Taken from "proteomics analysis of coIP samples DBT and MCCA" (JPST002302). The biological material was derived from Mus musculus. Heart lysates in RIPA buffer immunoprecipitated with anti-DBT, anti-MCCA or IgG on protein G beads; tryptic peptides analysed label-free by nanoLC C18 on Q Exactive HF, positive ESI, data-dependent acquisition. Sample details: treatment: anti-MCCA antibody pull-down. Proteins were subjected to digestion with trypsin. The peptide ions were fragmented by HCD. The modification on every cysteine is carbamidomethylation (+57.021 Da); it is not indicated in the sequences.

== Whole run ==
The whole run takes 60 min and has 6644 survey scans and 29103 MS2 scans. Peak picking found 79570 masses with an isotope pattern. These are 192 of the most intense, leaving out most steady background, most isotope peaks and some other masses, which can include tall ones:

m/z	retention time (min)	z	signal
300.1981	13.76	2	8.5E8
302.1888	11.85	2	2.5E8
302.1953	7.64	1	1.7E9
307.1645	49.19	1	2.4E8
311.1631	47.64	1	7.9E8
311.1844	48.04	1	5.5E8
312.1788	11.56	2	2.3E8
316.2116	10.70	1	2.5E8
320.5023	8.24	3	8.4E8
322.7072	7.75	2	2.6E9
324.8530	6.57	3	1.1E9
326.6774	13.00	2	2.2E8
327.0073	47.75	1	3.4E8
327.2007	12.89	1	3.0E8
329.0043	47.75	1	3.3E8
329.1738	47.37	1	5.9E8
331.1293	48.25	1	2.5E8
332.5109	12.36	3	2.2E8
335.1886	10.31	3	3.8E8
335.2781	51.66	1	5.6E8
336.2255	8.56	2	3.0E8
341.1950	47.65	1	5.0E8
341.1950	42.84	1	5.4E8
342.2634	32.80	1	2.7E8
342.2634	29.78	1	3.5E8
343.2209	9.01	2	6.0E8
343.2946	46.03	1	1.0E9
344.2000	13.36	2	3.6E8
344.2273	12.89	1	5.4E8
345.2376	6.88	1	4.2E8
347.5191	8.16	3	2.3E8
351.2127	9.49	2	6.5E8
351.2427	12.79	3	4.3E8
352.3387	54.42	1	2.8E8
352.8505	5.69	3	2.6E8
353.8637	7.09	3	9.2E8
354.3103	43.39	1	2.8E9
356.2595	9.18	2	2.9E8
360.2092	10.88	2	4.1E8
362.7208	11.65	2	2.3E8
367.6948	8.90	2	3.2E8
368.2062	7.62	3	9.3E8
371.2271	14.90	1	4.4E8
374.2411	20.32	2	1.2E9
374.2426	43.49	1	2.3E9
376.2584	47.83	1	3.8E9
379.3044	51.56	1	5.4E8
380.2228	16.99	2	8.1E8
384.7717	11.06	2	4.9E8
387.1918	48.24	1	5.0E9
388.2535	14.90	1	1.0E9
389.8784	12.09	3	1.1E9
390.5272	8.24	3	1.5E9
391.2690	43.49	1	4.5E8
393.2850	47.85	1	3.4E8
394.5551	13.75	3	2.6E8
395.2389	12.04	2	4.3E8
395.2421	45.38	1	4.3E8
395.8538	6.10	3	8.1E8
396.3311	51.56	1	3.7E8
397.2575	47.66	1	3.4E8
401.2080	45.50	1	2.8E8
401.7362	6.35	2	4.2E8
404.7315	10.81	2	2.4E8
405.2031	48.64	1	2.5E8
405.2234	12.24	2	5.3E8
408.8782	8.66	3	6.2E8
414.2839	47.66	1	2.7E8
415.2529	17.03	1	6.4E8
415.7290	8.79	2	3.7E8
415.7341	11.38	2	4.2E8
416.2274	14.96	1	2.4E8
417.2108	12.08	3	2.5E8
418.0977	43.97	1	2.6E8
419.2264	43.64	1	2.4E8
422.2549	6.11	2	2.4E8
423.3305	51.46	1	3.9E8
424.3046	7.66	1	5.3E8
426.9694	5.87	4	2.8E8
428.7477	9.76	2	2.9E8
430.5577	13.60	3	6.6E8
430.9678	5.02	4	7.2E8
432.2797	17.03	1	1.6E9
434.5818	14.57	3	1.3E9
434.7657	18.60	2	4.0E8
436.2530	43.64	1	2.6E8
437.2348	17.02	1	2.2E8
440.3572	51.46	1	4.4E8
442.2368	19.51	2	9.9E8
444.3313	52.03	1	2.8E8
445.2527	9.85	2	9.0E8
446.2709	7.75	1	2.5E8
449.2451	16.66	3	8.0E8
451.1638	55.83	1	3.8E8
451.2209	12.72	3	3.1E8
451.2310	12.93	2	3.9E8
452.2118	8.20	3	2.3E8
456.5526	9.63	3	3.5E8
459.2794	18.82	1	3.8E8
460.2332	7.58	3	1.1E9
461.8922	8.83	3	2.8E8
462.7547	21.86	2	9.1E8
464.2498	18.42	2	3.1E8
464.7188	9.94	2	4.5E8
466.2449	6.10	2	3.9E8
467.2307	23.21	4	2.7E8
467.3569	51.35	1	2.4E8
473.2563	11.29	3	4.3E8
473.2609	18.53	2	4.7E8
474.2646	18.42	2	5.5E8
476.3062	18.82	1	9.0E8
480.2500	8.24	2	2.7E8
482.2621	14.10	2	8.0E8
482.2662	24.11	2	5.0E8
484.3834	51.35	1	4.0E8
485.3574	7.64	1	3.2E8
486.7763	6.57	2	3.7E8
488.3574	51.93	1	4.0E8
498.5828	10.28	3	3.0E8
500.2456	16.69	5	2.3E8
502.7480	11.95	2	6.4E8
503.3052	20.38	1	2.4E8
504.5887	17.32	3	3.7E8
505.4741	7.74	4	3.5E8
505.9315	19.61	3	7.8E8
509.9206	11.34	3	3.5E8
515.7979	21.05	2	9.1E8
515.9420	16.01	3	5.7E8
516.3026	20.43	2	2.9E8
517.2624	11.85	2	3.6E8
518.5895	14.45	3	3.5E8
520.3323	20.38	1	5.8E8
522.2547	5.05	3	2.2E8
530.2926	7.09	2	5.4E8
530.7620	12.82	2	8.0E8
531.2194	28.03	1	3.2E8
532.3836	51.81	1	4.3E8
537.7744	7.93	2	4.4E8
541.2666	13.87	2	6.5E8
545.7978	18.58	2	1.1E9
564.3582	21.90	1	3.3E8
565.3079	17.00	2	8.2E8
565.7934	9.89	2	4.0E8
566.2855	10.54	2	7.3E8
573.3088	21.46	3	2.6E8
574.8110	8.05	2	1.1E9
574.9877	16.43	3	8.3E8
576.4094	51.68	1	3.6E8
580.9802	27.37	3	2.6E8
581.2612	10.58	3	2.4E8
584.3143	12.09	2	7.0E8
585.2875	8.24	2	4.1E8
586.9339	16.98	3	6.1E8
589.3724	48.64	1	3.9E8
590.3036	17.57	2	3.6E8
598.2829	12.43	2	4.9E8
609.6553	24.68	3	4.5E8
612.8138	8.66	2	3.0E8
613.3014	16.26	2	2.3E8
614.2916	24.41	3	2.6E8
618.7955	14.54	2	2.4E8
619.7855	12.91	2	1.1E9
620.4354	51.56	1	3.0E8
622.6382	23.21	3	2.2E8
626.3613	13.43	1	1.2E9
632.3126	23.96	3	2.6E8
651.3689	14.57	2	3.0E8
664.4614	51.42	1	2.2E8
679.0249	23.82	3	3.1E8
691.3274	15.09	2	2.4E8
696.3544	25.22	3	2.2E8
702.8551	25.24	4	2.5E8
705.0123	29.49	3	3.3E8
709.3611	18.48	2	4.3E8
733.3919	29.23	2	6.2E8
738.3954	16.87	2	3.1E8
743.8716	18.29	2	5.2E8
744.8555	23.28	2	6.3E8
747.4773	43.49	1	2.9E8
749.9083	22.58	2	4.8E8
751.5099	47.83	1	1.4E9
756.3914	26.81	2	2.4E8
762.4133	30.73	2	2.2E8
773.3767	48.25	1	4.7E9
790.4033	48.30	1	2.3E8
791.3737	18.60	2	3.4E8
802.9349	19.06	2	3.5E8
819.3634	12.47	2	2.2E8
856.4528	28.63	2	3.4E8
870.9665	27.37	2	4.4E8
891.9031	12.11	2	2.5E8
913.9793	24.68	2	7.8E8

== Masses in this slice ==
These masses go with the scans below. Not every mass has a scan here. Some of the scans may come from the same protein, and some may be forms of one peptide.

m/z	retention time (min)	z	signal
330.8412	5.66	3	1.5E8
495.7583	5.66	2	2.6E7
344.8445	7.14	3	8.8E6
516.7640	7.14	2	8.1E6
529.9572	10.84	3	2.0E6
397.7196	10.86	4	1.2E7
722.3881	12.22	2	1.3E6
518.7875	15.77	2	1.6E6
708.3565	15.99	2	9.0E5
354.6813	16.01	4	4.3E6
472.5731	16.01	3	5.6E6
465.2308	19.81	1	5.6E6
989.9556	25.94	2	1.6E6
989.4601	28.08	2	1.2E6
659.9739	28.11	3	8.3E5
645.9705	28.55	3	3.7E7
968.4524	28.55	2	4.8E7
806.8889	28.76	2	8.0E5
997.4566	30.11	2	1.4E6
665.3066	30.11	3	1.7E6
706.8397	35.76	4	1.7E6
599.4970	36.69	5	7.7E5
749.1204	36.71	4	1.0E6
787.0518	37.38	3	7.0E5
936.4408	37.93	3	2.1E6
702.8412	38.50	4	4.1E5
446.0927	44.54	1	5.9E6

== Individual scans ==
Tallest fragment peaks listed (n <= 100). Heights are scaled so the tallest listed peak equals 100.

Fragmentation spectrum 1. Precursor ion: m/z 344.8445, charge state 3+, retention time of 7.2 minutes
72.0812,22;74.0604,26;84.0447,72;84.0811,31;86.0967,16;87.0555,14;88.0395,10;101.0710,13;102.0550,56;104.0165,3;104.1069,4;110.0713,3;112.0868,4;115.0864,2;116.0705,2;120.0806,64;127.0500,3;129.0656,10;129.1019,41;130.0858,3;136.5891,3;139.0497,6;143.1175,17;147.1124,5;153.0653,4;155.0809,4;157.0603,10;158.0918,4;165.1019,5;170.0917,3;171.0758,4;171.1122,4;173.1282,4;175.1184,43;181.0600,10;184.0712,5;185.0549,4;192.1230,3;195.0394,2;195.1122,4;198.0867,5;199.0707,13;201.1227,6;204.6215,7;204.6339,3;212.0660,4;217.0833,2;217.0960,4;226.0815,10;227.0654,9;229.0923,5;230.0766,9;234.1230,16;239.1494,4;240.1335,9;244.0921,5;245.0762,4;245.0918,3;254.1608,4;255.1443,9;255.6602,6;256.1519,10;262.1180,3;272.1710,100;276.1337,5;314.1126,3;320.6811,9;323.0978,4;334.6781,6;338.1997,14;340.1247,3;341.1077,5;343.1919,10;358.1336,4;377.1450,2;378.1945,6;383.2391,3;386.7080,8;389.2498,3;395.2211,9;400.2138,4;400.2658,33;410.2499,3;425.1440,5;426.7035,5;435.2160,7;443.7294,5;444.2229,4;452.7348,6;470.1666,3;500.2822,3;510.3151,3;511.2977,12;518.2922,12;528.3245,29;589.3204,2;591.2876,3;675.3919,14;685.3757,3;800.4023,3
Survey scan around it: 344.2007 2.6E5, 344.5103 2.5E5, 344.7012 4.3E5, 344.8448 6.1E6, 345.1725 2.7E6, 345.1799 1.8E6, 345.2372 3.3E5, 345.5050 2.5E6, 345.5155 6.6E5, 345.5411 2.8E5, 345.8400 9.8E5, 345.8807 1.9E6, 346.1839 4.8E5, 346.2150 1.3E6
Best candidate: (ac)-SNNFQKPR - 0.85 / another sequence or form - 0.15
Protein: Myosin-6 (Myh6, Q02566) (or a close relative)
Marked peaks: y1 175.1184 | y2 272.1710 | y2++ 136.5891 | y3 400.2658 | y4 528.3245 | y5 675.3919 | y5++ 338.1997 | y6++ 395.2211 | b2 244.0921 | b3 358.1336 | y1-NH3 158.0918 | y2-H2O 254.1608 | y2-NH3 255.1443 | y3-NH3 383.2391 | y3-NH3++ 192.1230 | y4-H2O 510.3151 | y4-NH3 511.2977 | y4-NH3++ 256.1519 | y6-NH3++ 386.7080 | y7-NH3++ 443.7294 | b2-H2O 226.0815 | b2-NH3 227.0654 | b3-H2O 340.1247 | b3-NH3 341.1077 | a1 102.0550 | int(NN) 229.0923 | int(NF-CO) 234.1230 | int(NF) 262.1180 | int(FQ) 276.1337 | immonium Q-NH3 84.0447 | immonium K-NH3 84.0811 | immonium N 87.0555 | immonium Q 101.0710 | immonium R-NH3 112.0868 | immonium F 120.0806

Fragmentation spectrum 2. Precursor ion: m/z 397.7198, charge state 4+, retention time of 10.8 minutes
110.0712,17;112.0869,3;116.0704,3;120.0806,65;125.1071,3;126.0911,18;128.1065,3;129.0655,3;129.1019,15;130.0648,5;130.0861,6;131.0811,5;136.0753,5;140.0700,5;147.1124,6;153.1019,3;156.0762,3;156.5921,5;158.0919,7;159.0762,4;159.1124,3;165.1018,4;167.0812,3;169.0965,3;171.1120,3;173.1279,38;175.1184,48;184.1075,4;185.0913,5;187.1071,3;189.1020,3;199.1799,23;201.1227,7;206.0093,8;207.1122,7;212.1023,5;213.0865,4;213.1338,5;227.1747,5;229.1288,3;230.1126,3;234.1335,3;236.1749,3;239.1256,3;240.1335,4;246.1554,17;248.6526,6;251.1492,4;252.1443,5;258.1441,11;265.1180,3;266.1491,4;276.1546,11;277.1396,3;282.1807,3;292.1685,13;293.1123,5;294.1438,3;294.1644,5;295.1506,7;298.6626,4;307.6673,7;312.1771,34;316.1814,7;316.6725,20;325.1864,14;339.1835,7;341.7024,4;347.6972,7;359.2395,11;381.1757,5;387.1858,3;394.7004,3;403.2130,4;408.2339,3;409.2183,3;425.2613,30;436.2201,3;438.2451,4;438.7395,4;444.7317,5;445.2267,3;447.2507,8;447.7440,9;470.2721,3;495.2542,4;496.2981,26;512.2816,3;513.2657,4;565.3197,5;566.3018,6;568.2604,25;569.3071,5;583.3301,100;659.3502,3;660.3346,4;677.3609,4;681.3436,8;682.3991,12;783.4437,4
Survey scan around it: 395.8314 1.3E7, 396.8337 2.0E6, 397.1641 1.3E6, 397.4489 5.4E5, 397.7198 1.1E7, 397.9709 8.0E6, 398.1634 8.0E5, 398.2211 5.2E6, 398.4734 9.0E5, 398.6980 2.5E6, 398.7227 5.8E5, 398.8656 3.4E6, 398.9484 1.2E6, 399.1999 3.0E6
Best candidate: (ac)-KKGSSFQTVSALHR - 0.90
Protein: Myosin-6 (Myh6, Q02566) (or a close relative)
Marked peaks: y1 175.1184 | y2 312.1771 | y2++ 156.5921 | y3 425.2613 | y3++ 213.1338 | y4 496.2981 | y4++ 248.6526 | y5 583.3301 | y5++ 292.1685 | y6 682.3991 | y6++ 341.7024 | y7 783.4437 | b1 171.1120 | b6 677.3609 | b6++ 339.1835 | b7++ 403.2130 | y1-NH3 158.0919 | y2-H2O 294.1644 | y2-NH3 295.1506 | y3-NH3 408.2339 | y5-H2O 565.3197 | y5-NH3 566.3018 | y8-H2O++ 447.2507 | y8-NH3++ 447.7440 | b2-NH3 282.1807 | b5-H2O 512.2816 | b5-NH3 513.2657 | b6-H2O 659.3502 | b6-NH3 660.3346 | b7-NH3++ 394.7004 | b8-H2O++ 444.7317 | b8-NH3++ 445.2267 | int(SA-CO) 131.0811 | int(SA) 159.0762 | int(VS-CO) 159.1124 | int(VS-H2O) 169.0965 | int(TV-CO) 173.1279 | int(VS) 187.1071 | int(TV) 201.1227 | int(QT-H2O) 212.1023 | int(QT) 230.1126 | int(VSA-H2O) 240.1335 | int(LH) 251.1492 | int(VSA) 258.1441 | int(SALH) 409.2183 | immonium H 110.0712 | immonium R-NH3 112.0869 | immonium F 120.0806

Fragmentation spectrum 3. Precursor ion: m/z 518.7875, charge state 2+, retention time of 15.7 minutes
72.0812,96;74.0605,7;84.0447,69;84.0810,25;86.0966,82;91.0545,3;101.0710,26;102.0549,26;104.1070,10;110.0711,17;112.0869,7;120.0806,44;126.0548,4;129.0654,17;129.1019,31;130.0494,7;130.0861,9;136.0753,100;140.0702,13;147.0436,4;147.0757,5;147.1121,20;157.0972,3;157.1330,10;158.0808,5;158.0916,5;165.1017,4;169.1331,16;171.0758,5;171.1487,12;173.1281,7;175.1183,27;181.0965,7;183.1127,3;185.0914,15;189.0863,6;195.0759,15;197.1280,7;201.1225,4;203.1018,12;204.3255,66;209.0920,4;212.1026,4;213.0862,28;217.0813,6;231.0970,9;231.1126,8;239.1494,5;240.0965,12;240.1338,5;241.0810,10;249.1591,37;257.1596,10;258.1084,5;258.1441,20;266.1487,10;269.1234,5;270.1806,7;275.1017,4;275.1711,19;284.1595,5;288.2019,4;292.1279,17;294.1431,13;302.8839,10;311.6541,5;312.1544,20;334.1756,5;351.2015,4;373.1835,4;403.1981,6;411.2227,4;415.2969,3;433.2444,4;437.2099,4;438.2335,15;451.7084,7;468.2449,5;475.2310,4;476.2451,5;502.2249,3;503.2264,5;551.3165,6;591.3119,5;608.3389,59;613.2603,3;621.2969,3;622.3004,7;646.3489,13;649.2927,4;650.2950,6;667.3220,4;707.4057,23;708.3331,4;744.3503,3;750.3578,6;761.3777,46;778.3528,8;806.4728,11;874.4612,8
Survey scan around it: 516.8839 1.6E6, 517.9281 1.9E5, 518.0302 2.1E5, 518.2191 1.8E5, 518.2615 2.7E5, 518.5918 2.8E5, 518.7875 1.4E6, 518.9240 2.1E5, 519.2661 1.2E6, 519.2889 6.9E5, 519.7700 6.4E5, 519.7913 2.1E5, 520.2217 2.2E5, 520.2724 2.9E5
Best candidate: ETVVGLYQK - 0.99
Protein: Myosin-6 (Myh6, Q02566) (or a close relative)
Marked peaks: y1 147.1121 | y2 275.1711 | y3 438.2335 | y4 551.3165 | y5 608.3389 | y6 707.4057 | y7 806.4728 | b2 231.0970 | y1-H2O 129.1019 | y1-NH3 130.0861 | y2-H2O 257.1596 | y2-NH3 258.1441 | y5-NH3 591.3119 | b2-H2O 213.0862 | b3-H2O 312.1544 | b4-H2O 411.2227 | b5-H2O 468.2449 | a1 102.0549 | a2 203.1018 | int(VGL) 270.1806 | int(GLY) 334.1756 | int(VGLY) 433.2444 | immonium V 72.0812 | immonium T 74.0605 | immonium E-H2O 84.0447 | immonium K-NH3 84.0810 | immonium L/I 86.0966 | immonium Q 101.0710 | immonium Y 136.0753

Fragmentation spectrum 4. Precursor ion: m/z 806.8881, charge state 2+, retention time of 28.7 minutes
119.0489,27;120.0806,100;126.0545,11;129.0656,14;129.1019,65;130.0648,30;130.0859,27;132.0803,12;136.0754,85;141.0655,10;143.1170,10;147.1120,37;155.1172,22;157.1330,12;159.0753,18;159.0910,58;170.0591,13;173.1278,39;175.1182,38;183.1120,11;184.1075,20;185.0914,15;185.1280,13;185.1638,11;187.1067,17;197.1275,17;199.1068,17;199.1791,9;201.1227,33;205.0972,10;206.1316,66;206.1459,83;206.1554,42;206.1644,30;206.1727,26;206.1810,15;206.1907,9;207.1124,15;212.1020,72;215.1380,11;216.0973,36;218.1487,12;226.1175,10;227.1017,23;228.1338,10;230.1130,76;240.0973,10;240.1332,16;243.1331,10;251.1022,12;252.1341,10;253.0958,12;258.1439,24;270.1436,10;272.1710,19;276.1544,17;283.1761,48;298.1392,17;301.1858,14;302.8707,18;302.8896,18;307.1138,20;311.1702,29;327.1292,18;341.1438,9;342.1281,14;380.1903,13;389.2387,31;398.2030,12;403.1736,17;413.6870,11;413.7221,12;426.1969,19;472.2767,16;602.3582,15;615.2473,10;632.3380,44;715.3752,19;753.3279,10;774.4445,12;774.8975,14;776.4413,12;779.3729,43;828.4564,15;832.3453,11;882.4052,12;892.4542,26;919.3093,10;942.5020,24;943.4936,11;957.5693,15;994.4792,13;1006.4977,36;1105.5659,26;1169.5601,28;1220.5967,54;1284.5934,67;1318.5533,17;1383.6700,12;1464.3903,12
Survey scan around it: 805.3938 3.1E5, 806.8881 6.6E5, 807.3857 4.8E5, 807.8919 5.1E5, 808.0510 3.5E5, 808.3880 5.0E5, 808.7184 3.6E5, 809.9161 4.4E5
Best candidate: AGTVDYNIM(ox)GWLEK - 0.99
Protein: Myosin-6 (Myh6, Q02566)
Marked peaks: y1 147.1120 | y2 276.1544 | y3 389.2387 | y5 632.3380 | y6 779.3729 | y7 892.4542 | y8 1006.4977 | y9 1169.5601 | y10 1284.5934 | y11 1383.6700 | b2 129.0656 | b3 230.1130 | y1-H2O 129.1019 | y1-NH3 130.0859 | y2-H2O 258.1439 | y6-CH4SO 715.3752 | y7-CH4SO 828.4564 | y8-CH4SO 942.5020 | y9-CH4SO 1105.5659 | y10-CH4SO 1220.5967 | b3-H2O 212.1020 | b4-H2O 311.1702 | b5-H2O 426.1969 | immonium Y 136.0754 | immonium W 159.0910

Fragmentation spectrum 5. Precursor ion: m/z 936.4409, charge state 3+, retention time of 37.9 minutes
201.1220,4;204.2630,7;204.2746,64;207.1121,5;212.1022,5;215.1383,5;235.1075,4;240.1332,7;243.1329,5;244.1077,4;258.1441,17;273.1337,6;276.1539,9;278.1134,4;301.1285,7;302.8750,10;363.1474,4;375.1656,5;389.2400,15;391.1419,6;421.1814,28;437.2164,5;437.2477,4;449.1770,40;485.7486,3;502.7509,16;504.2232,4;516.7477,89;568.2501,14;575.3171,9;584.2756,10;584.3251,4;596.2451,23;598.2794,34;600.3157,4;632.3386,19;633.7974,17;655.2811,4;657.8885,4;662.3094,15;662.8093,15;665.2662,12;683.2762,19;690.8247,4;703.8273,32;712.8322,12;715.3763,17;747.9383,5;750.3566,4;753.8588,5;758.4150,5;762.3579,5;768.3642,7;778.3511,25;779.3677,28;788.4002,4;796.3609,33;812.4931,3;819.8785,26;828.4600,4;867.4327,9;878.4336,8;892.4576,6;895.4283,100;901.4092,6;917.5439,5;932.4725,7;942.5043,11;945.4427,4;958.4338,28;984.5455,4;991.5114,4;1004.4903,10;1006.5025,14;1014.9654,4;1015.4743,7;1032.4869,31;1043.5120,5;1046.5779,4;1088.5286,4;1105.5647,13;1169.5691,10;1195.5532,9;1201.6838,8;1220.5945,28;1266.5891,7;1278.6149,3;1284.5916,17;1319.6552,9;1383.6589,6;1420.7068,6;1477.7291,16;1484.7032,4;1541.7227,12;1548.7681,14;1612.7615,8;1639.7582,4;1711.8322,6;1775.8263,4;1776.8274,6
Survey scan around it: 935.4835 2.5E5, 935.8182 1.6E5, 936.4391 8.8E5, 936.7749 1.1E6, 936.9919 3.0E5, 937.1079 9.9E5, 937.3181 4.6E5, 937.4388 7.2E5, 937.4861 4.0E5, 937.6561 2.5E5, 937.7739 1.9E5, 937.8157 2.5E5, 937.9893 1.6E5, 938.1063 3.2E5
Relative to scan 4, this peptide measures about 1194.54 Da heavier. Shared peaks include that scan's y3, y5, y6, y7, y8, y9, y10 and y11.
Best candidate: (pyro)-QEAHFSLVHYAGTVDYNIM(ox)GWLEK - 0.99
Protein: Myosin-6 (Myh6, Q02566)
Marked peaks: y2 276.1539 | y3 389.2400 | y4 575.3171 | y5 632.3386 | y6 779.3677 | y7 892.4576 | y8 1006.5025 | y9 1169.5691 | y10 1284.5916 | y11 1383.6589 | y12 1484.7032 | y13 1541.7227 | y14 1612.7615 | y15 1775.8263 | b4 449.1770 | b5 596.2451 | b6 683.2762 | b7 796.3609 | b8 895.4283 | b9 1032.4869 | b9++ 516.7477 | b10 1195.5532 | b10++ 598.2794 | b11 1266.5891 | b11++ 633.7974 | b12++ 662.3094 | b13++ 712.8322 | b15++ 819.8785 | b16++ 901.4092 | b17++ 958.4338 | b18++ 1014.9654 | y2-H2O 258.1441 | y6-CH4SO 715.3763 | y7-CH4SO 828.4600 | y8-CH4SO 942.5043 | y9-CH4SO 1105.5647 | y10-CH4SO 1220.5945 | y11-CH4SO 1319.6552 | y12-CH4SO 1420.7068 | y13-CH4SO 1477.7291 | y14-CH4SO 1548.7681 | y15-CH4SO 1711.8322 | b6-H2O 665.2662 | b7-H2O 778.3511 | b13-H2O++ 703.8273 | b14-NH3++ 753.8588 | a4 421.1814 | a5 568.2501 | a6 655.2811 | a7 768.3642 | a8 867.4327 | a9 1004.4903 | int(SL) 201.1220 | int(FS-CO) 207.1121 | int(LE-CO) 215.1383 | int(FS) 235.1075 | int(LE) 243.1329 | int(GW) 244.1077 | int(HY-CO) 273.1337 | int(YN) 278.1134 | int(HY) 301.1285 | int(NIM(ox)) 375.1656 | int(M(ox)GW) 391.1419 | int(SLVH) 437.2477 | int(IM(ox)GW) 504.2232 | b12++ iso1 662.8093 | b18++ iso1 1015.4743 | y15 iso1 1776.8274

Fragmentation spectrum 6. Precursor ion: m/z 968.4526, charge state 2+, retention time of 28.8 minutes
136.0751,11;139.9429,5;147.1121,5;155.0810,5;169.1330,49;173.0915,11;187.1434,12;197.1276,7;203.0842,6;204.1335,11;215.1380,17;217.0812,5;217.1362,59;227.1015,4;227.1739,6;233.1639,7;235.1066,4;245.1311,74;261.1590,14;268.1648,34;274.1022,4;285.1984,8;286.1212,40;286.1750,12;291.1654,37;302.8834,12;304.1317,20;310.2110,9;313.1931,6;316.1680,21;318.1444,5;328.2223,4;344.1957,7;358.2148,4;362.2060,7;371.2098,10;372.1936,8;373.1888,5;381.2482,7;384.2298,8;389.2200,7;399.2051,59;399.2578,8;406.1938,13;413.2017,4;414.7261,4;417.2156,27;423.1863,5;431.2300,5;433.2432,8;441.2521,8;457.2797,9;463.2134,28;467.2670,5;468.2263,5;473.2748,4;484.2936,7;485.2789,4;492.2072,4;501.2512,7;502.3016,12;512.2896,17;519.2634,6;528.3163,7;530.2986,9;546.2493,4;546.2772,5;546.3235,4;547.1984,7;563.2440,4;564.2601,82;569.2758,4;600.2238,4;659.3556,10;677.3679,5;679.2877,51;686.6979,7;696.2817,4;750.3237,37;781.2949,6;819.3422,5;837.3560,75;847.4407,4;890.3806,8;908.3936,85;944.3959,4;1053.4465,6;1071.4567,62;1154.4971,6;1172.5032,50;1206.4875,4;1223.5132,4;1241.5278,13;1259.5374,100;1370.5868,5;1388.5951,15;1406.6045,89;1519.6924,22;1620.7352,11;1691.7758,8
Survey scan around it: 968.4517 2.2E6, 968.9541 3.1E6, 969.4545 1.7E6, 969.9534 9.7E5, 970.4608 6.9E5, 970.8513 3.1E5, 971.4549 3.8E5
Best candidate: LMATLFSTYASADTGDSGK - 0.99
Protein: Myosin-6 (Myh6, Q02566)
Marked peaks: y1 147.1121 | y2 204.1335 | y3 291.1654 | y4 406.1938 | y5 463.2134 | y6 564.2601 | y7 679.2877 | y8 750.3237 | y9 837.3560 | y10 908.3936 | y11 1071.4567 | y12 1172.5032 | y13 1259.5374 | y14 1406.6045 | y15 1519.6924 | y16 1620.7352 | y17 1691.7758 | b2 245.1311 | b3 316.1680 | b4 417.2156 | b5 530.2986 | b6 677.3679 | y6-H2O 546.2493 | y9-H2O 819.3422 | y10-H2O 890.3806 | y11-H2O 1053.4465 | y12-H2O 1154.4971 | y13-H2O 1241.5278 | y14-H2O 1388.5951 | b4-H2O 399.2051 | b5-H2O 512.2896 | b6-H2O 659.3556 | b8-H2O 847.4407 | a2 217.1362 | a4 389.2200 | a5 502.3016 | int(AT-H2O) 155.0810 | int(AT) 173.0915 | int(TL-CO) 187.1434 | int(TL-H2O) 197.1276 | int(MA) 203.0842 | int(TL) 215.1380 | int(DT) 217.0812 | int(LF-CO) 233.1639 | int(FS) 235.1066 | int(LF) 261.1590 | int(ATL-H2O) 268.1648 | int(SAD) 274.1022 | int(MAT-H2O) 286.1212 | int(ATL) 286.1750 | int(MAT) 304.1317 | int(TLF-H2O) 344.1957 | int(TLF) 362.2060 | int(STYA) 423.1863 | int(ATLF) 433.2432 | immonium Y 136.0751

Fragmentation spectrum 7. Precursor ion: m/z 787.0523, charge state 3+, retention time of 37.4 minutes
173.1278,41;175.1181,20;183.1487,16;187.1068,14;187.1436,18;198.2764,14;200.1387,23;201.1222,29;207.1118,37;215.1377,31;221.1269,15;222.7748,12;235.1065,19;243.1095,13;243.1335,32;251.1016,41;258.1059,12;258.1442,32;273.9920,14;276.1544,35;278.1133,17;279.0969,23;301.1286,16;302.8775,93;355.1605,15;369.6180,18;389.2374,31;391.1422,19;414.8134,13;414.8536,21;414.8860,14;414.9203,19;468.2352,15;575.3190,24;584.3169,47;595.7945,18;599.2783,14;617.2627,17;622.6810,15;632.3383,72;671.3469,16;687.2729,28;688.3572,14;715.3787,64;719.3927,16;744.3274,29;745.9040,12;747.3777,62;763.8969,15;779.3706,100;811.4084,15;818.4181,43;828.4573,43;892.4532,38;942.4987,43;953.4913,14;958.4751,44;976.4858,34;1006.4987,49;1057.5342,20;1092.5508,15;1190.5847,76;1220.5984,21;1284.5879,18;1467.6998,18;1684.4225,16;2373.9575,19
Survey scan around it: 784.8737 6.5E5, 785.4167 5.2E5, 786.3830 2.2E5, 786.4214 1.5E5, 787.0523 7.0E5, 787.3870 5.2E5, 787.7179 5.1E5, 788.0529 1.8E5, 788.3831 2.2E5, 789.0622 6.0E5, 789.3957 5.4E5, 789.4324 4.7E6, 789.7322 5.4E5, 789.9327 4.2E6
Compared with scan 4, the neutral mass is about 746.37 Da heavier. Recurring here: scan 4's y2, y3, y5, y6, y7, y8 and y10. Moved by the same mass: scan 4's b3 to 976.4858 (b9 here).
Best candidate: FSLVHYAGTVDYNIM(ox)GWLEK - 0.99
Protein: Myosin-6 (Myh6, Q02566)
Marked peaks: y2 276.1544 | y3 389.2374 | y4 575.3190 | y5 632.3383 | y6 779.3706 | y7 892.4532 | y8 1006.4987 | y10 1284.5879 | b2 235.1065 | b5 584.3169 | b6 747.3777 | b7 818.4181 | b9 976.4858 | b11 1190.5847 | b11++ 595.7945 | b13 1467.6998 | y2-H2O 258.1442 | y6-CH4SO 715.3787 | y7-CH4SO 828.4573 | y8-CH4SO 942.4987 | y10-CH4SO 1220.5984 | b9-H2O 958.4751 | b10-H2O 1057.5342 | a2 207.1118 | int(SL-CO) 173.1278 | int(SL) 201.1222 | int(LE-CO) 215.1377 | int(LE) 243.1335 | int(DY-CO) 251.1016 | int(YN) 278.1133 | int(DY) 279.0969 | int(HY) 301.1286 | int(M(ox)GW) 391.1422

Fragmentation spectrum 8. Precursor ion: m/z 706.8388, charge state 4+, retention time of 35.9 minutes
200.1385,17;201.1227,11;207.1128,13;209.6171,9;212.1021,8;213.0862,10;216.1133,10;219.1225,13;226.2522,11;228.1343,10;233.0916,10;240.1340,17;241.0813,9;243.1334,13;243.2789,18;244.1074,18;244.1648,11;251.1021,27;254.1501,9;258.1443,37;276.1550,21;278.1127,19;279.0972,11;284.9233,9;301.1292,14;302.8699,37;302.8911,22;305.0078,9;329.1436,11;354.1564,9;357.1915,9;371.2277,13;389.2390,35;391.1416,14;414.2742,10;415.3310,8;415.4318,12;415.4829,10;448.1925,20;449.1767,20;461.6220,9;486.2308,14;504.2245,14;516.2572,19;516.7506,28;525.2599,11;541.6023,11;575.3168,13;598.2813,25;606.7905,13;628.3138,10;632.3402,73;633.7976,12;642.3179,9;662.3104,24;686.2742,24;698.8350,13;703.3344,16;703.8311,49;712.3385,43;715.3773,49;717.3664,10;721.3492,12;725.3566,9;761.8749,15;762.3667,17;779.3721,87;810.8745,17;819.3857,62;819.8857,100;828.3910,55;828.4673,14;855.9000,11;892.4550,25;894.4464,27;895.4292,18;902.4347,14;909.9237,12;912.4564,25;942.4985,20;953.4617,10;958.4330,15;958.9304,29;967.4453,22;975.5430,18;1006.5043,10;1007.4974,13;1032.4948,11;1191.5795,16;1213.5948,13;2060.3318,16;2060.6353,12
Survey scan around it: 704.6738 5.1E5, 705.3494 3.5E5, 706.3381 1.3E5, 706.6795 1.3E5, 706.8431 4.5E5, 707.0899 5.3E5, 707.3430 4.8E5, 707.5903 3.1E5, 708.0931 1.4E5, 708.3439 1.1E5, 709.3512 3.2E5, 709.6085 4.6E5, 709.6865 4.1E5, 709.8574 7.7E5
Relative to scan 5, this peptide measures about 17.03 Da heavier. Recurring here: that scan's y2, y3, y4, y5, y6, y7 and y8. Shifted by that mass, divided by the ion's charge: that scan's b8 to 912.4564, b9++ to 525.2599, b10++ to 606.7905, b11++ to 642.3179, b13++ to 721.3492.
Best candidate: QEAHFSLVHYAGTVDYNIM(ox)GWLEK - 0.99
Protein: Myosin-6 (Myh6, Q02566)
Marked peaks: y2 276.1550 | y3 389.2390 | y4 575.3168 | y5 632.3402 | y6 779.3721 | y7 892.4550 | y8 1006.5043 | b3 329.1436 | b8 912.4564 | b9++ 525.2599 | b10++ 606.7905 | b11++ 642.3179 | b13++ 721.3492 | b15++ 828.3910 | b16++ 909.9237 | y2-H2O 258.1443 | y3-H2O 371.2277 | y6-CH4SO 715.3773 | y8-CH4SO 942.4985 | b2-NH3 241.0813 | b4-H2O 448.1925 | b4-NH3 449.1767 | b8-H2O 894.4464 | b8-NH3 895.4292 | b9-NH3 1032.4948 | b9-H2O++ 516.2572 | b9-NH3++ 516.7506 | b10-NH3++ 598.2813 | b11-NH3++ 633.7976 | b12-NH3++ 662.3104 | b13-H2O++ 712.3385 | b14-H2O++ 761.8749 | b14-NH3++ 762.3667 | b15-H2O++ 819.3857 | b15-NH3++ 819.8857 | b17-NH3++ 958.4330 | int(NI-CO) 200.1385 | int(SL) 201.1227 | int(GW-CO) 216.1133 | int(NI) 228.1343 | int(LE) 243.1334 | int(GW) 244.1074 | int(DY-CO) 251.1021 | int(YN) 278.1127 | int(DY) 279.0972 | int(HY) 301.1292 | int(GWL) 357.1915 | int(M(ox)GW) 391.1416 | int(GWLE) 486.2308 | int(IM(ox)GW) 504.2245 | b17-NH3++ iso1 958.9304

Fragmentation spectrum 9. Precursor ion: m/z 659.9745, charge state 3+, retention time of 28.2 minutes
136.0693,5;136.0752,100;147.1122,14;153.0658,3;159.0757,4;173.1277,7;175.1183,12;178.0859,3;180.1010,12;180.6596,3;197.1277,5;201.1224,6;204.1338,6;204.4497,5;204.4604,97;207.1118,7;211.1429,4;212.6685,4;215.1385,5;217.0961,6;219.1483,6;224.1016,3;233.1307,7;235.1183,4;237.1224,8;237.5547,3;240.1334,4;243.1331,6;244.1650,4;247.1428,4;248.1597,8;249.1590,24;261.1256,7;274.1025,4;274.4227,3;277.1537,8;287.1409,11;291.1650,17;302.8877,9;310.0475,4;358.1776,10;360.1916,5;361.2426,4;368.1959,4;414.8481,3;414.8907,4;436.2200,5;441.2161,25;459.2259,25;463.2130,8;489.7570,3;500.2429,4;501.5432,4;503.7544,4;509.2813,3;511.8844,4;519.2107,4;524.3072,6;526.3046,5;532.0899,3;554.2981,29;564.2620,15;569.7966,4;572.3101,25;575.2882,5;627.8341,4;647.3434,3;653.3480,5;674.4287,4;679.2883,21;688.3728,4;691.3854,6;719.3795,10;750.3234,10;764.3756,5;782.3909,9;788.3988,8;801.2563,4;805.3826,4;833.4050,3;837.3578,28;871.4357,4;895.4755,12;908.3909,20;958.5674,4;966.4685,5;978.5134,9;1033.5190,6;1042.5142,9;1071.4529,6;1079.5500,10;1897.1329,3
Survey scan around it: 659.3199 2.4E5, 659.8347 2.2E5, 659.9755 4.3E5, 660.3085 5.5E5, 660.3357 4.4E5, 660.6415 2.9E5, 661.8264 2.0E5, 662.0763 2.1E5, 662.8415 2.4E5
Compared with scan 6, this peptide measures about 42.01 Da heavier. The peaks in common include scan 6's y3, y5, y6, y7, y8, y9, y10 and y11. Shifted by that mass: that scan's b2 to 287.1409, b3 to 358.1776, b4 to 459.2259, b5 to 572.3101, b6 to 719.3795.
Best candidate: (ac)-LMATLFSTYASADTGDSGK - 0.90
Protein: Myosin-6 (Myh6, Q02566)
Marked peaks: y1 147.1122 | y2 204.1338 | y3 291.1650 | y5 463.2130 | y6 564.2620 | y7 679.2883 | y8 750.3234 | y9 837.3578 | y10 908.3909 | y11 1071.4529 | b2 287.1409 | b3 358.1776 | b4 459.2259 | b5 572.3101 | b6 719.3795 | b4-H2O 441.2161 | b5-H2O 554.2981 | b7-H2O 788.3988 | a6 691.3854 | int(AS) 159.0757 | int(TL-H2O) 197.1277 | int(TL) 215.1385 | int(SAD) 274.1025 | immonium Y 136.0752

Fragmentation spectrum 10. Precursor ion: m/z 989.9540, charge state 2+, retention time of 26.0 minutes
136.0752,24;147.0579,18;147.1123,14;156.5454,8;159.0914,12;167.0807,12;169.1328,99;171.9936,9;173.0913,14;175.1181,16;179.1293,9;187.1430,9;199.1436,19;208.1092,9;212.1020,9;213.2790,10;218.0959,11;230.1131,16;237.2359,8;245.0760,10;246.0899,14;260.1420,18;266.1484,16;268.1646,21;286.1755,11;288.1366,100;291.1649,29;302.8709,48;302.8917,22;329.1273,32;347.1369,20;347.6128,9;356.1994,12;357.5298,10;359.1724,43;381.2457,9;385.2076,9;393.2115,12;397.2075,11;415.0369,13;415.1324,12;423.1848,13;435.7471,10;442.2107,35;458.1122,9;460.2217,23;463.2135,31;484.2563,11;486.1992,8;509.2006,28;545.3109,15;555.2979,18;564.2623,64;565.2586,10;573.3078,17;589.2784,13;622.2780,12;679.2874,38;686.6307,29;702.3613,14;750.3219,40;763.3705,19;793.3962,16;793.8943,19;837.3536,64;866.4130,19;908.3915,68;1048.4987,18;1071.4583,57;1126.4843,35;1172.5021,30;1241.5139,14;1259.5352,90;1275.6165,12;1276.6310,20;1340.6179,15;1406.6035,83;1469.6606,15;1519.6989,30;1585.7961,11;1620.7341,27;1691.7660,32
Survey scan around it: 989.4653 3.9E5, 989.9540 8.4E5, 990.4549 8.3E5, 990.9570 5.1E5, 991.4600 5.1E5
Against scan 6, the neutral mass is about 43.00 Da heavier. Recurring here: scan 6's y10, y11, y12, y13, y14, y15, y16 and y17. Shifted by that mass: scan 6's b2 to 288.1366, b3 to 359.1724, b4 to 460.2217, b5 to 573.3078.
Best candidate: (carb)-LMATLFSTYASADTGDSGK - 0.70 / another sequence or form - 0.30
Protein: Myosin-6 (Myh6, Q02566), if the peptide is right
Marked peaks: y1 147.1123 | y3 291.1649 | y5 463.2135 | y6 564.2623 | y7 679.2874 | y8 750.3219 | y9 837.3536 | y10 908.3915 | y11 1071.4583 | y12 1172.5021 | y13 1259.5352 | y14 1406.6035 | y15 1519.6989 | y16 1620.7341 | y17 1691.7660 | b2 288.1366 | b3 359.1724 | b4 460.2217 | b5 573.3078 | y13-H2O 1241.5139 | b4-H2O 442.2107 | b5-H2O 555.2979 | b6-H2O 702.3613 | a2 260.1420 | a5 545.3109 | int(AT) 173.0913 | int(ASA-H2O) 212.1020 | int(ASA) 230.1131 | int(ATL-H2O) 268.1646 | int(ATL) 286.1755 | int(STYA) 423.1848 | immonium Y 136.0752

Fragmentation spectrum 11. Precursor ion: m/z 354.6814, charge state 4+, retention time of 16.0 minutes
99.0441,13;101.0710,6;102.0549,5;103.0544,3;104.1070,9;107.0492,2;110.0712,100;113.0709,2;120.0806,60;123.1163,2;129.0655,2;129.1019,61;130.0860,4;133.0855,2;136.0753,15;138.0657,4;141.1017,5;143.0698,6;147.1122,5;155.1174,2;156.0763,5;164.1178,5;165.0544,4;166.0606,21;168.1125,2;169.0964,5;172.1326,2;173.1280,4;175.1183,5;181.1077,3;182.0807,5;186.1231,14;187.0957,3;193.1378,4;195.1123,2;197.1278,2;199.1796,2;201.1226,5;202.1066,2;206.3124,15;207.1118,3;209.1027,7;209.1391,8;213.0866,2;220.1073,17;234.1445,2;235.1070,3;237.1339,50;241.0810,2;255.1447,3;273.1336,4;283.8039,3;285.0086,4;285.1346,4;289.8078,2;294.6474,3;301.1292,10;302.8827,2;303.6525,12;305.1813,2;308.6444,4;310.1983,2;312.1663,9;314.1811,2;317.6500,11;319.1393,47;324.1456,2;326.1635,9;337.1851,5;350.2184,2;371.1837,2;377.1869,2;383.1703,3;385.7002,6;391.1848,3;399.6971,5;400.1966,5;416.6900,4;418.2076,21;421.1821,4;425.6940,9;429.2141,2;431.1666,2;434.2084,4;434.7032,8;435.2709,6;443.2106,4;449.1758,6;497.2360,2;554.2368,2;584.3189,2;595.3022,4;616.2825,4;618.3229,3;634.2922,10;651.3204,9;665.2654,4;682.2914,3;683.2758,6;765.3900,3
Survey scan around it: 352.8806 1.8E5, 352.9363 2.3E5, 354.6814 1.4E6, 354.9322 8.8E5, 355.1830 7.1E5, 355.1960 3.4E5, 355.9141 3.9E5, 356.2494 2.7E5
Best candidate: GKQEAHFSLVHY - 0.99
Protein: Myosin-6 (Myh6, Q02566) (or a close relative)
Marked peaks: y1 182.0807 | y2 319.1393 | y3 418.2076 | y5 618.3229 | y6 765.3900 | b2 186.1231 | b3 314.1811 | b6 651.3204 | b6++ 326.1635 | b7++ 399.6971 | b8++ 443.2106 | y2-H2O 301.1292 | y3-H2O 400.1966 | b2-H2O 168.1125 | b2-NH3 169.0964 | b5-NH3 497.2360 | b6-NH3 634.2922 | b6-NH3++ 317.6500 | b7-NH3++ 391.1848 | b8-H2O++ 434.2084 | b8-NH3++ 434.7032 | int(SL-CO) 173.1280 | int(AH-CO) 181.1077 | int(SL) 201.1226 | int(FS-CO) 207.1118 | int(AH) 209.1027 | int(VH-CO) 209.1391 | int(FS) 235.1070 | int(VH) 237.1339 | int(HF) 285.1346 | int(LVH) 350.2184 | immonium Q 101.0710 | immonium E 102.0549 | immonium H 110.0712 | immonium F 120.0806 | immonium Y 136.0753

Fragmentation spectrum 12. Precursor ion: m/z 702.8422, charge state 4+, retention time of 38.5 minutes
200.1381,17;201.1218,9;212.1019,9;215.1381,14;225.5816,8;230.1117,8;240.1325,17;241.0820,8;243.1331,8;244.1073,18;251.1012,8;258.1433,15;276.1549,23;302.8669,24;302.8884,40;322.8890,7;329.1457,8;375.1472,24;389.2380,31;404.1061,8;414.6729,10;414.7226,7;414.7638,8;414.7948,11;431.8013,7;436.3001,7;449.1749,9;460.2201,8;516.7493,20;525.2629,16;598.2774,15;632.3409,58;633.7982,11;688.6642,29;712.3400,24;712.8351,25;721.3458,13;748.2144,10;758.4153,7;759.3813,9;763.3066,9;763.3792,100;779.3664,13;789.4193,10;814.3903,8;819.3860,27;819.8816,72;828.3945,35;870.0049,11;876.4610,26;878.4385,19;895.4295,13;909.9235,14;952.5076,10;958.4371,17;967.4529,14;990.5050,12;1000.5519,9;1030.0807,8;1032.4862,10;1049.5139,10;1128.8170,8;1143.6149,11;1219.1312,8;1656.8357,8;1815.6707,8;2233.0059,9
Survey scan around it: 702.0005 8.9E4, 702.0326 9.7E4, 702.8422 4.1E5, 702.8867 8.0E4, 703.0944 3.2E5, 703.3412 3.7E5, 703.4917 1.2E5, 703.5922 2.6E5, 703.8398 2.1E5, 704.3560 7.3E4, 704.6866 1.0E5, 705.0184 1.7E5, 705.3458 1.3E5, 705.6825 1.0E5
Against scan 8, the neutral mass is about 15.99 Da lighter. Recurring here: that scan's b3, b9++, b13++, b15++, b16++, y2, y3 and y5. Shifted by that mass: scan 8's y6 to 763.3792, y7 to 876.4610, y8 to 990.5050.
Best candidate: QEAHFSLVHYAGTVDYNIMGWLEK - 0.90
Protein: Myosin-6 (Myh6, Q02566)
Marked peaks: y2 276.1549 | y3 389.2380 | y5 632.3409 | y6 763.3792 | y7 876.4610 | y8 990.5050 | b3 329.1457 | b9 1049.5139 | b9++ 525.2629 | b13++ 721.3458 | b15++ 828.3945 | b16++ 909.9235 | y2-H2O 258.1433 | b2-NH3 241.0820 | b4-NH3 449.1749 | b8-NH3 895.4295 | b9-NH3 1032.4862 | b9-NH3++ 516.7493 | b10-NH3++ 598.2774 | b11-NH3++ 633.7982 | b13-H2O++ 712.3400 | b13-NH3++ 712.8351 | b15-H2O++ 819.3860 | b15-NH3++ 819.8816 | b17-NH3++ 958.4371 | a2 230.1117 | int(SL) 201.1218 | int(LE-CO) 215.1381 | int(LE) 243.1331 | int(GW) 244.1073 | int(MGW) 375.1472

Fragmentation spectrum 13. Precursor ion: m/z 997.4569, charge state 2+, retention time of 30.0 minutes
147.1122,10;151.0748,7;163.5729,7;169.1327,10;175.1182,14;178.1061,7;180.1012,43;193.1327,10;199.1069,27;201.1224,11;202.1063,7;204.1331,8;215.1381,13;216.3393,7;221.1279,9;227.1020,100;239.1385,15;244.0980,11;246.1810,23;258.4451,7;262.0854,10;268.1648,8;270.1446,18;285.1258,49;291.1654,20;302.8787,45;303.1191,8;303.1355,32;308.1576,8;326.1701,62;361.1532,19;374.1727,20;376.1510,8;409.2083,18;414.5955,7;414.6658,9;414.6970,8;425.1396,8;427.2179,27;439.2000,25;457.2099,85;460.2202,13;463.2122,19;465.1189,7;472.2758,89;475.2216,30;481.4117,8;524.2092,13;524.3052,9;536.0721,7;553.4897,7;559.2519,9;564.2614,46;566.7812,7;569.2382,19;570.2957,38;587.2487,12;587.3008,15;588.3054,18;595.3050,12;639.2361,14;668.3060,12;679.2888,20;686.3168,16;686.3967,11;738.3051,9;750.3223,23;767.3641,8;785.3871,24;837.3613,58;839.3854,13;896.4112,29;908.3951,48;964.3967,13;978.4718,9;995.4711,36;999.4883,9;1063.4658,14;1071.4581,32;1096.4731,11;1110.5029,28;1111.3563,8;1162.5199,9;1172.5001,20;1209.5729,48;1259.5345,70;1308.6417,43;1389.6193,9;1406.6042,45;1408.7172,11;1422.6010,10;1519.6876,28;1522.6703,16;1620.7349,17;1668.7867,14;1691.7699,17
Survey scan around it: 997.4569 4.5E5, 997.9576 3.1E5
Compared with scan 9, this peptide measures about 16.00 Da heavier. The peaks in common include scan 9's y3, y5, y6, y7, y8, y9, y10 and y11. Shifted by that mass: scan 9's b2 to 303.1355, b3 to 374.1727, b4 to 475.2216, b5 to 588.3054.
Best candidate: (ac)-LM(ox)ATLFSTYASADTGDSGK - 0.85 / another sequence or form - 0.15
Protein: Myosin-6 (Myh6, Q02566)
Marked peaks: y1 147.1122 | y2 204.1331 | y3 291.1654 | y5 463.2122 | y6 564.2614 | y7 679.2888 | y8 750.3223 | y9 837.3613 | y10 908.3951 | y11 1071.4581 | y12 1172.5001 | y13 1259.5345 | y14 1406.6042 | y15 1519.6876 | y16 1620.7349 | y17 1691.7699 | b2 303.1355 | b3 374.1727 | b4 475.2216 | b5 588.3054 | b2-CH4SO 239.1385 | b2-H2O 285.1258 | b4-H2O 457.2099 | b5-CH4SO 524.3052 | b5-H2O 570.2957

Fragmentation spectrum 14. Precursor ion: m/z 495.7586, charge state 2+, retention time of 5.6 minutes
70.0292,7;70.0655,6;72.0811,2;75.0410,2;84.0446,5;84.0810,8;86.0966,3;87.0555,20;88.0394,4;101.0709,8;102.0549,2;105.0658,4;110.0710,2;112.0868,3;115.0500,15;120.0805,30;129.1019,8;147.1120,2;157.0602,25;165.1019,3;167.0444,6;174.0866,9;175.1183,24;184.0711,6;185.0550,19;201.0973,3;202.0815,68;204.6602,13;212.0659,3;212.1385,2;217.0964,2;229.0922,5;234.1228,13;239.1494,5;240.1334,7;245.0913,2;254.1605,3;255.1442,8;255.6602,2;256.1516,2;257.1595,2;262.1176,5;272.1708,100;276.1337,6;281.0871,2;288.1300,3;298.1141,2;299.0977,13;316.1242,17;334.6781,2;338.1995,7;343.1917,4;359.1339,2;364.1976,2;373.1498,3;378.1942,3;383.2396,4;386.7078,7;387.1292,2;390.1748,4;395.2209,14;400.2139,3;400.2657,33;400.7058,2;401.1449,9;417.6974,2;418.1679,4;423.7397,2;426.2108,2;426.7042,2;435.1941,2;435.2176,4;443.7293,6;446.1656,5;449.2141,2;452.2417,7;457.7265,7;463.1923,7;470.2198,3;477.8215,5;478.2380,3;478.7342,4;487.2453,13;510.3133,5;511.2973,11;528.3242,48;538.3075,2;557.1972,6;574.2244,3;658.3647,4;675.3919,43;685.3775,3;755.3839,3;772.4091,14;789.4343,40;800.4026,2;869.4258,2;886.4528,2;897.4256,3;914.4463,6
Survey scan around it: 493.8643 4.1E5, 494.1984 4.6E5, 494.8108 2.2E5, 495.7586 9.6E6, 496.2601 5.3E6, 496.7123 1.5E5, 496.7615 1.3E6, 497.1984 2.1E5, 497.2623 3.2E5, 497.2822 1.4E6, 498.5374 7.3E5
Against scan 1, the neutral mass is about 42.01 Da lighter. The peaks in common include that scan's y1, y2, y3, y4, y5, y5++ and y6++. Moved by the same mass: scan 1's b2 to 202.0815, b3 to 316.1242.
Best candidate: SNNFQKPR - 0.99
Protein: Myosin-6 (Myh6, Q02566) (or a close relative)
Marked peaks: y1 175.1183 | y2 272.1708 | y3 400.2657 | y4 528.3242 | y5 675.3919 | y5++ 338.1995 | y6 789.4343 | y6++ 395.2209 | y7++ 452.2417 | b2 202.0815 | b3 316.1242 | b4 463.1923 | y2-H2O 254.1605 | y2-NH3 255.1442 | y3-NH3 383.2396 | y4-H2O 510.3133 | y4-NH3 511.2973 | y4-NH3++ 256.1516 | y5-NH3 658.3647 | y6-NH3 772.4091 | y6-NH3++ 386.7078 | y7-NH3 886.4528 | y7-NH3++ 443.7293 | b2-H2O 184.0711 | b2-NH3 185.0550 | b3-H2O 298.1141 | b3-NH3 299.0977 | b4-NH3 446.1656 | b5-NH3 574.2244 | a2 174.0866 | a3 288.1300 | a4 435.1941 | p-NH3++ 487.2453 | int(NN-CO) 201.0973 | int(NN) 229.0922 | int(NF-CO) 234.1228 | int(QK) 257.1595 | int(NF) 262.1176 | int(FQ) 276.1337 | int(NFQ) 390.1748 | immonium P 70.0655 | immonium Q-NH3 84.0446 | immonium K-NH3 84.0810 | immonium N 87.0555 | immonium Q 101.0709 | immonium R-NH3 112.0868 | immonium F 120.0805

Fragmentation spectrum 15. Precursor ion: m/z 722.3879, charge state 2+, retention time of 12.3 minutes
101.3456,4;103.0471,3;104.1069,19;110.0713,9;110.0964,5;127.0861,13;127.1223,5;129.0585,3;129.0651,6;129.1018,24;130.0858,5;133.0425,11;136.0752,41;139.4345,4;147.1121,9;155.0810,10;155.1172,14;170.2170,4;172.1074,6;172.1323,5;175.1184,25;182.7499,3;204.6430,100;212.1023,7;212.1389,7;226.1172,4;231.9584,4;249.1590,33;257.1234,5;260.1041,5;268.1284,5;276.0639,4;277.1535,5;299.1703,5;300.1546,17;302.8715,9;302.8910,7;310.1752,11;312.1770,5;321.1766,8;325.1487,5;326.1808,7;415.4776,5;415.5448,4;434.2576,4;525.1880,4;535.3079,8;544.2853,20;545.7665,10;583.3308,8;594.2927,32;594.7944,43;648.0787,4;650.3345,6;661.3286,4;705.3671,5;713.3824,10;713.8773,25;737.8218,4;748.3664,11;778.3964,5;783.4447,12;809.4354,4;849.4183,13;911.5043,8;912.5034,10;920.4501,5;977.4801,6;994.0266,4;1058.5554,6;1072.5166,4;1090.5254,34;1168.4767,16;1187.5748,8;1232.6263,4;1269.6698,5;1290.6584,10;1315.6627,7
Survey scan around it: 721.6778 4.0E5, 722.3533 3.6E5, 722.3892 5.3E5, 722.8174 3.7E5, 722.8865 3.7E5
Best candidate: unknown

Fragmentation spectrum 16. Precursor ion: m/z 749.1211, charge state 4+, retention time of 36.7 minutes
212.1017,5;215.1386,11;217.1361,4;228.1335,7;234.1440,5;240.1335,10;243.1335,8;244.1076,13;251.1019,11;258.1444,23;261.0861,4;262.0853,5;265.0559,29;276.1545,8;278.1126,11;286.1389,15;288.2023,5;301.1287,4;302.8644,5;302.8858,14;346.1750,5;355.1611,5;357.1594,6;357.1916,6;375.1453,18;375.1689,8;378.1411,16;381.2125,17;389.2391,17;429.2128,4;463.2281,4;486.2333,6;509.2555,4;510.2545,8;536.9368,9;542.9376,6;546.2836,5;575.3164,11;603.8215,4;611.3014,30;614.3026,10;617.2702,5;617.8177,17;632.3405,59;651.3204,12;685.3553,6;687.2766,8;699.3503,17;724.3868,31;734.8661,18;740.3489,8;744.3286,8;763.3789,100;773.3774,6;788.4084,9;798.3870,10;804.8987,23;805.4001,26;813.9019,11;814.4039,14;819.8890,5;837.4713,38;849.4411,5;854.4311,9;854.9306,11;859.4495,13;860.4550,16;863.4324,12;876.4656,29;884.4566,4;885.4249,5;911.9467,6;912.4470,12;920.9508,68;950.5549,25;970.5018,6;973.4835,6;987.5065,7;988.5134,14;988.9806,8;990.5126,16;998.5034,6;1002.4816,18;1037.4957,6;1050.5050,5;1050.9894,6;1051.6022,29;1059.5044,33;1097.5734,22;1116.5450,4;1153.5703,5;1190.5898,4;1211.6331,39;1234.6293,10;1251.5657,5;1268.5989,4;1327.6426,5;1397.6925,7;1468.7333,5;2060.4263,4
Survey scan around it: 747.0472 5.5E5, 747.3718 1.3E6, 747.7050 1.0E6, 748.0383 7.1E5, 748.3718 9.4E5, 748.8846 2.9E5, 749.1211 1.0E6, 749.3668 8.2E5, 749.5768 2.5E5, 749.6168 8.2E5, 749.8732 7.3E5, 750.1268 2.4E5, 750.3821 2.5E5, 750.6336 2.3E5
Against scan 12, this peptide measures about 185.12 Da heavier. The peaks in common include scan 12's y2, y3, y5, y6, y7 and y8. Shifted by that mass, divided by the ion's charge: that scan's b9 to 1234.6293 (b11 here), b9++ to 617.8177 (b11++ here), b13++ to 813.9019 (b15++ here), b15++ to 920.9508 (b17++ here), b16++ to 1002.4816 (b18++ here).
Best candidate: GKQEAHFSLVHYAGTVDYNIMGWLEK - 0.99
Protein: Myosin-6 (Myh6, Q02566)
Marked peaks: y2 276.1545 | y3 389.2391 | y4 575.3164 | y5 632.3405 | y6 763.3789 | y7 876.4656 | y8 990.5126 | y9 1153.5703 | y10 1268.5989 | b6 651.3204 | b7 798.3870 | b8 885.4249 | b9 998.5034 | b10 1097.5734 | b11 1234.6293 | b11++ 617.8177 | b12 1397.6925 | b12++ 699.3503 | b13 1468.7333 | b13++ 734.8661 | b14+++ 509.2555 | b15++ 813.9019 | b15+++ 542.9376 | b16++ 863.4324 | b17++ 920.9508 | b17+++ 614.3026 | b18++ 1002.4816 | b19++ 1059.5044 | y2-H2O 258.1444 | y8-NH3 973.4835 | y10-NH3 1251.5657 | b15-H2O++ 804.8987 | b16-H2O++ 854.4311 | b16-NH3++ 854.9306 | b17-H2O++ 911.9467 | b19-H2O++ 1050.5050 | b19-NH3++ 1050.9894 | a9 970.5018 | int(LE-CO) 215.1386 | int(NI) 228.1335 | int(LE) 243.1335 | int(GW) 244.1076 | int(YN) 278.1126 | int(HY) 301.1287 | int(GWL) 357.1916 | int(MGW) 375.1453 | int(WLE) 429.2128 | int(GWLE) 486.2333 | b15-H2O++ iso1 805.4001 | b15++ iso1 814.4039 | b17-H2O++ iso1 912.4470

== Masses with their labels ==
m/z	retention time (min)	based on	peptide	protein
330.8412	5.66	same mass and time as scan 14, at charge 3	SNNFQKPR	Myh6 (or a close relative)
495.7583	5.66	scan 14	SNNFQKPR	Myh6 (or a close relative)
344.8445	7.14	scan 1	(ac)-SNNFQKPR	Myh6 (or a close relative)
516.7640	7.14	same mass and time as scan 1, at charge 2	(ac)-SNNFQKPR	Myh6 (or a close relative)
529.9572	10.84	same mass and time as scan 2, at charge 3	(ac)-KKGSSFQTVSALHR	Myh6 (or a close relative)
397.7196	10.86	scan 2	(ac)-KKGSSFQTVSALHR	Myh6 (or a close relative)
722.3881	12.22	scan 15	unlabelled	-
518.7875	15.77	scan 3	ETVVGLYQK	Myh6 (or a close relative)
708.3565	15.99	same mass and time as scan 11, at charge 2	GKQEAHFSLVHY	Myh6 (or a close relative)
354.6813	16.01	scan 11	GKQEAHFSLVHY	Myh6 (or a close relative)
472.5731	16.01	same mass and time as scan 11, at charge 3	GKQEAHFSLVHY	Myh6 (or a close relative)
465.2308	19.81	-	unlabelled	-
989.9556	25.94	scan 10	(carb)-LMATLFSTYASADTGDSGK (uncertain)	Myh6, if the peptide is right
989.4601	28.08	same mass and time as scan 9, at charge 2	(ac)-LMATLFSTYASADTGDSGK	Myh6
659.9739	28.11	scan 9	(ac)-LMATLFSTYASADTGDSGK	Myh6
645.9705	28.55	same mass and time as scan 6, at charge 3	LMATLFSTYASADTGDSGK	Myh6
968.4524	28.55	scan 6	LMATLFSTYASADTGDSGK	Myh6
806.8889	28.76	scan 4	AGTVDYNIM(ox)GWLEK	Myh6
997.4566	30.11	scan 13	(ac)-LM(ox)ATLFSTYASADTGDSGK	Myh6
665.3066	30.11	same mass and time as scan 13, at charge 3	(ac)-LM(ox)ATLFSTYASADTGDSGK	Myh6
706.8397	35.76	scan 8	QEAHFSLVHYAGTVDYNIM(ox)GWLEK	Myh6
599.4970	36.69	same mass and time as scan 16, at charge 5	GKQEAHFSLVHYAGTVDYNIMGWLEK	Myh6
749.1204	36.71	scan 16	GKQEAHFSLVHYAGTVDYNIMGWLEK	Myh6
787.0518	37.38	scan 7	FSLVHYAGTVDYNIM(ox)GWLEK	Myh6
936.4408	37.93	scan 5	(pyro)-QEAHFSLVHYAGTVDYNIM(ox)GWLEK	Myh6
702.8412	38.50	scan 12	QEAHFSLVHYAGTVDYNIMGWLEK	Myh6
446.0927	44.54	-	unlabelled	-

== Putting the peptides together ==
- Scans 1, 2, 3, 4, 5, 6, 7, 8, 9, 11, 12, 13, 14 and 16: 9 peptides of Myosin-6 (Myh6, Q02566). These scans cover residues 561-568, 572-597, 604-612, 617-635 and 641-654 of its 1938 residues. 4 of the peptides could also come from a close relative. Scan 10 may belong here too.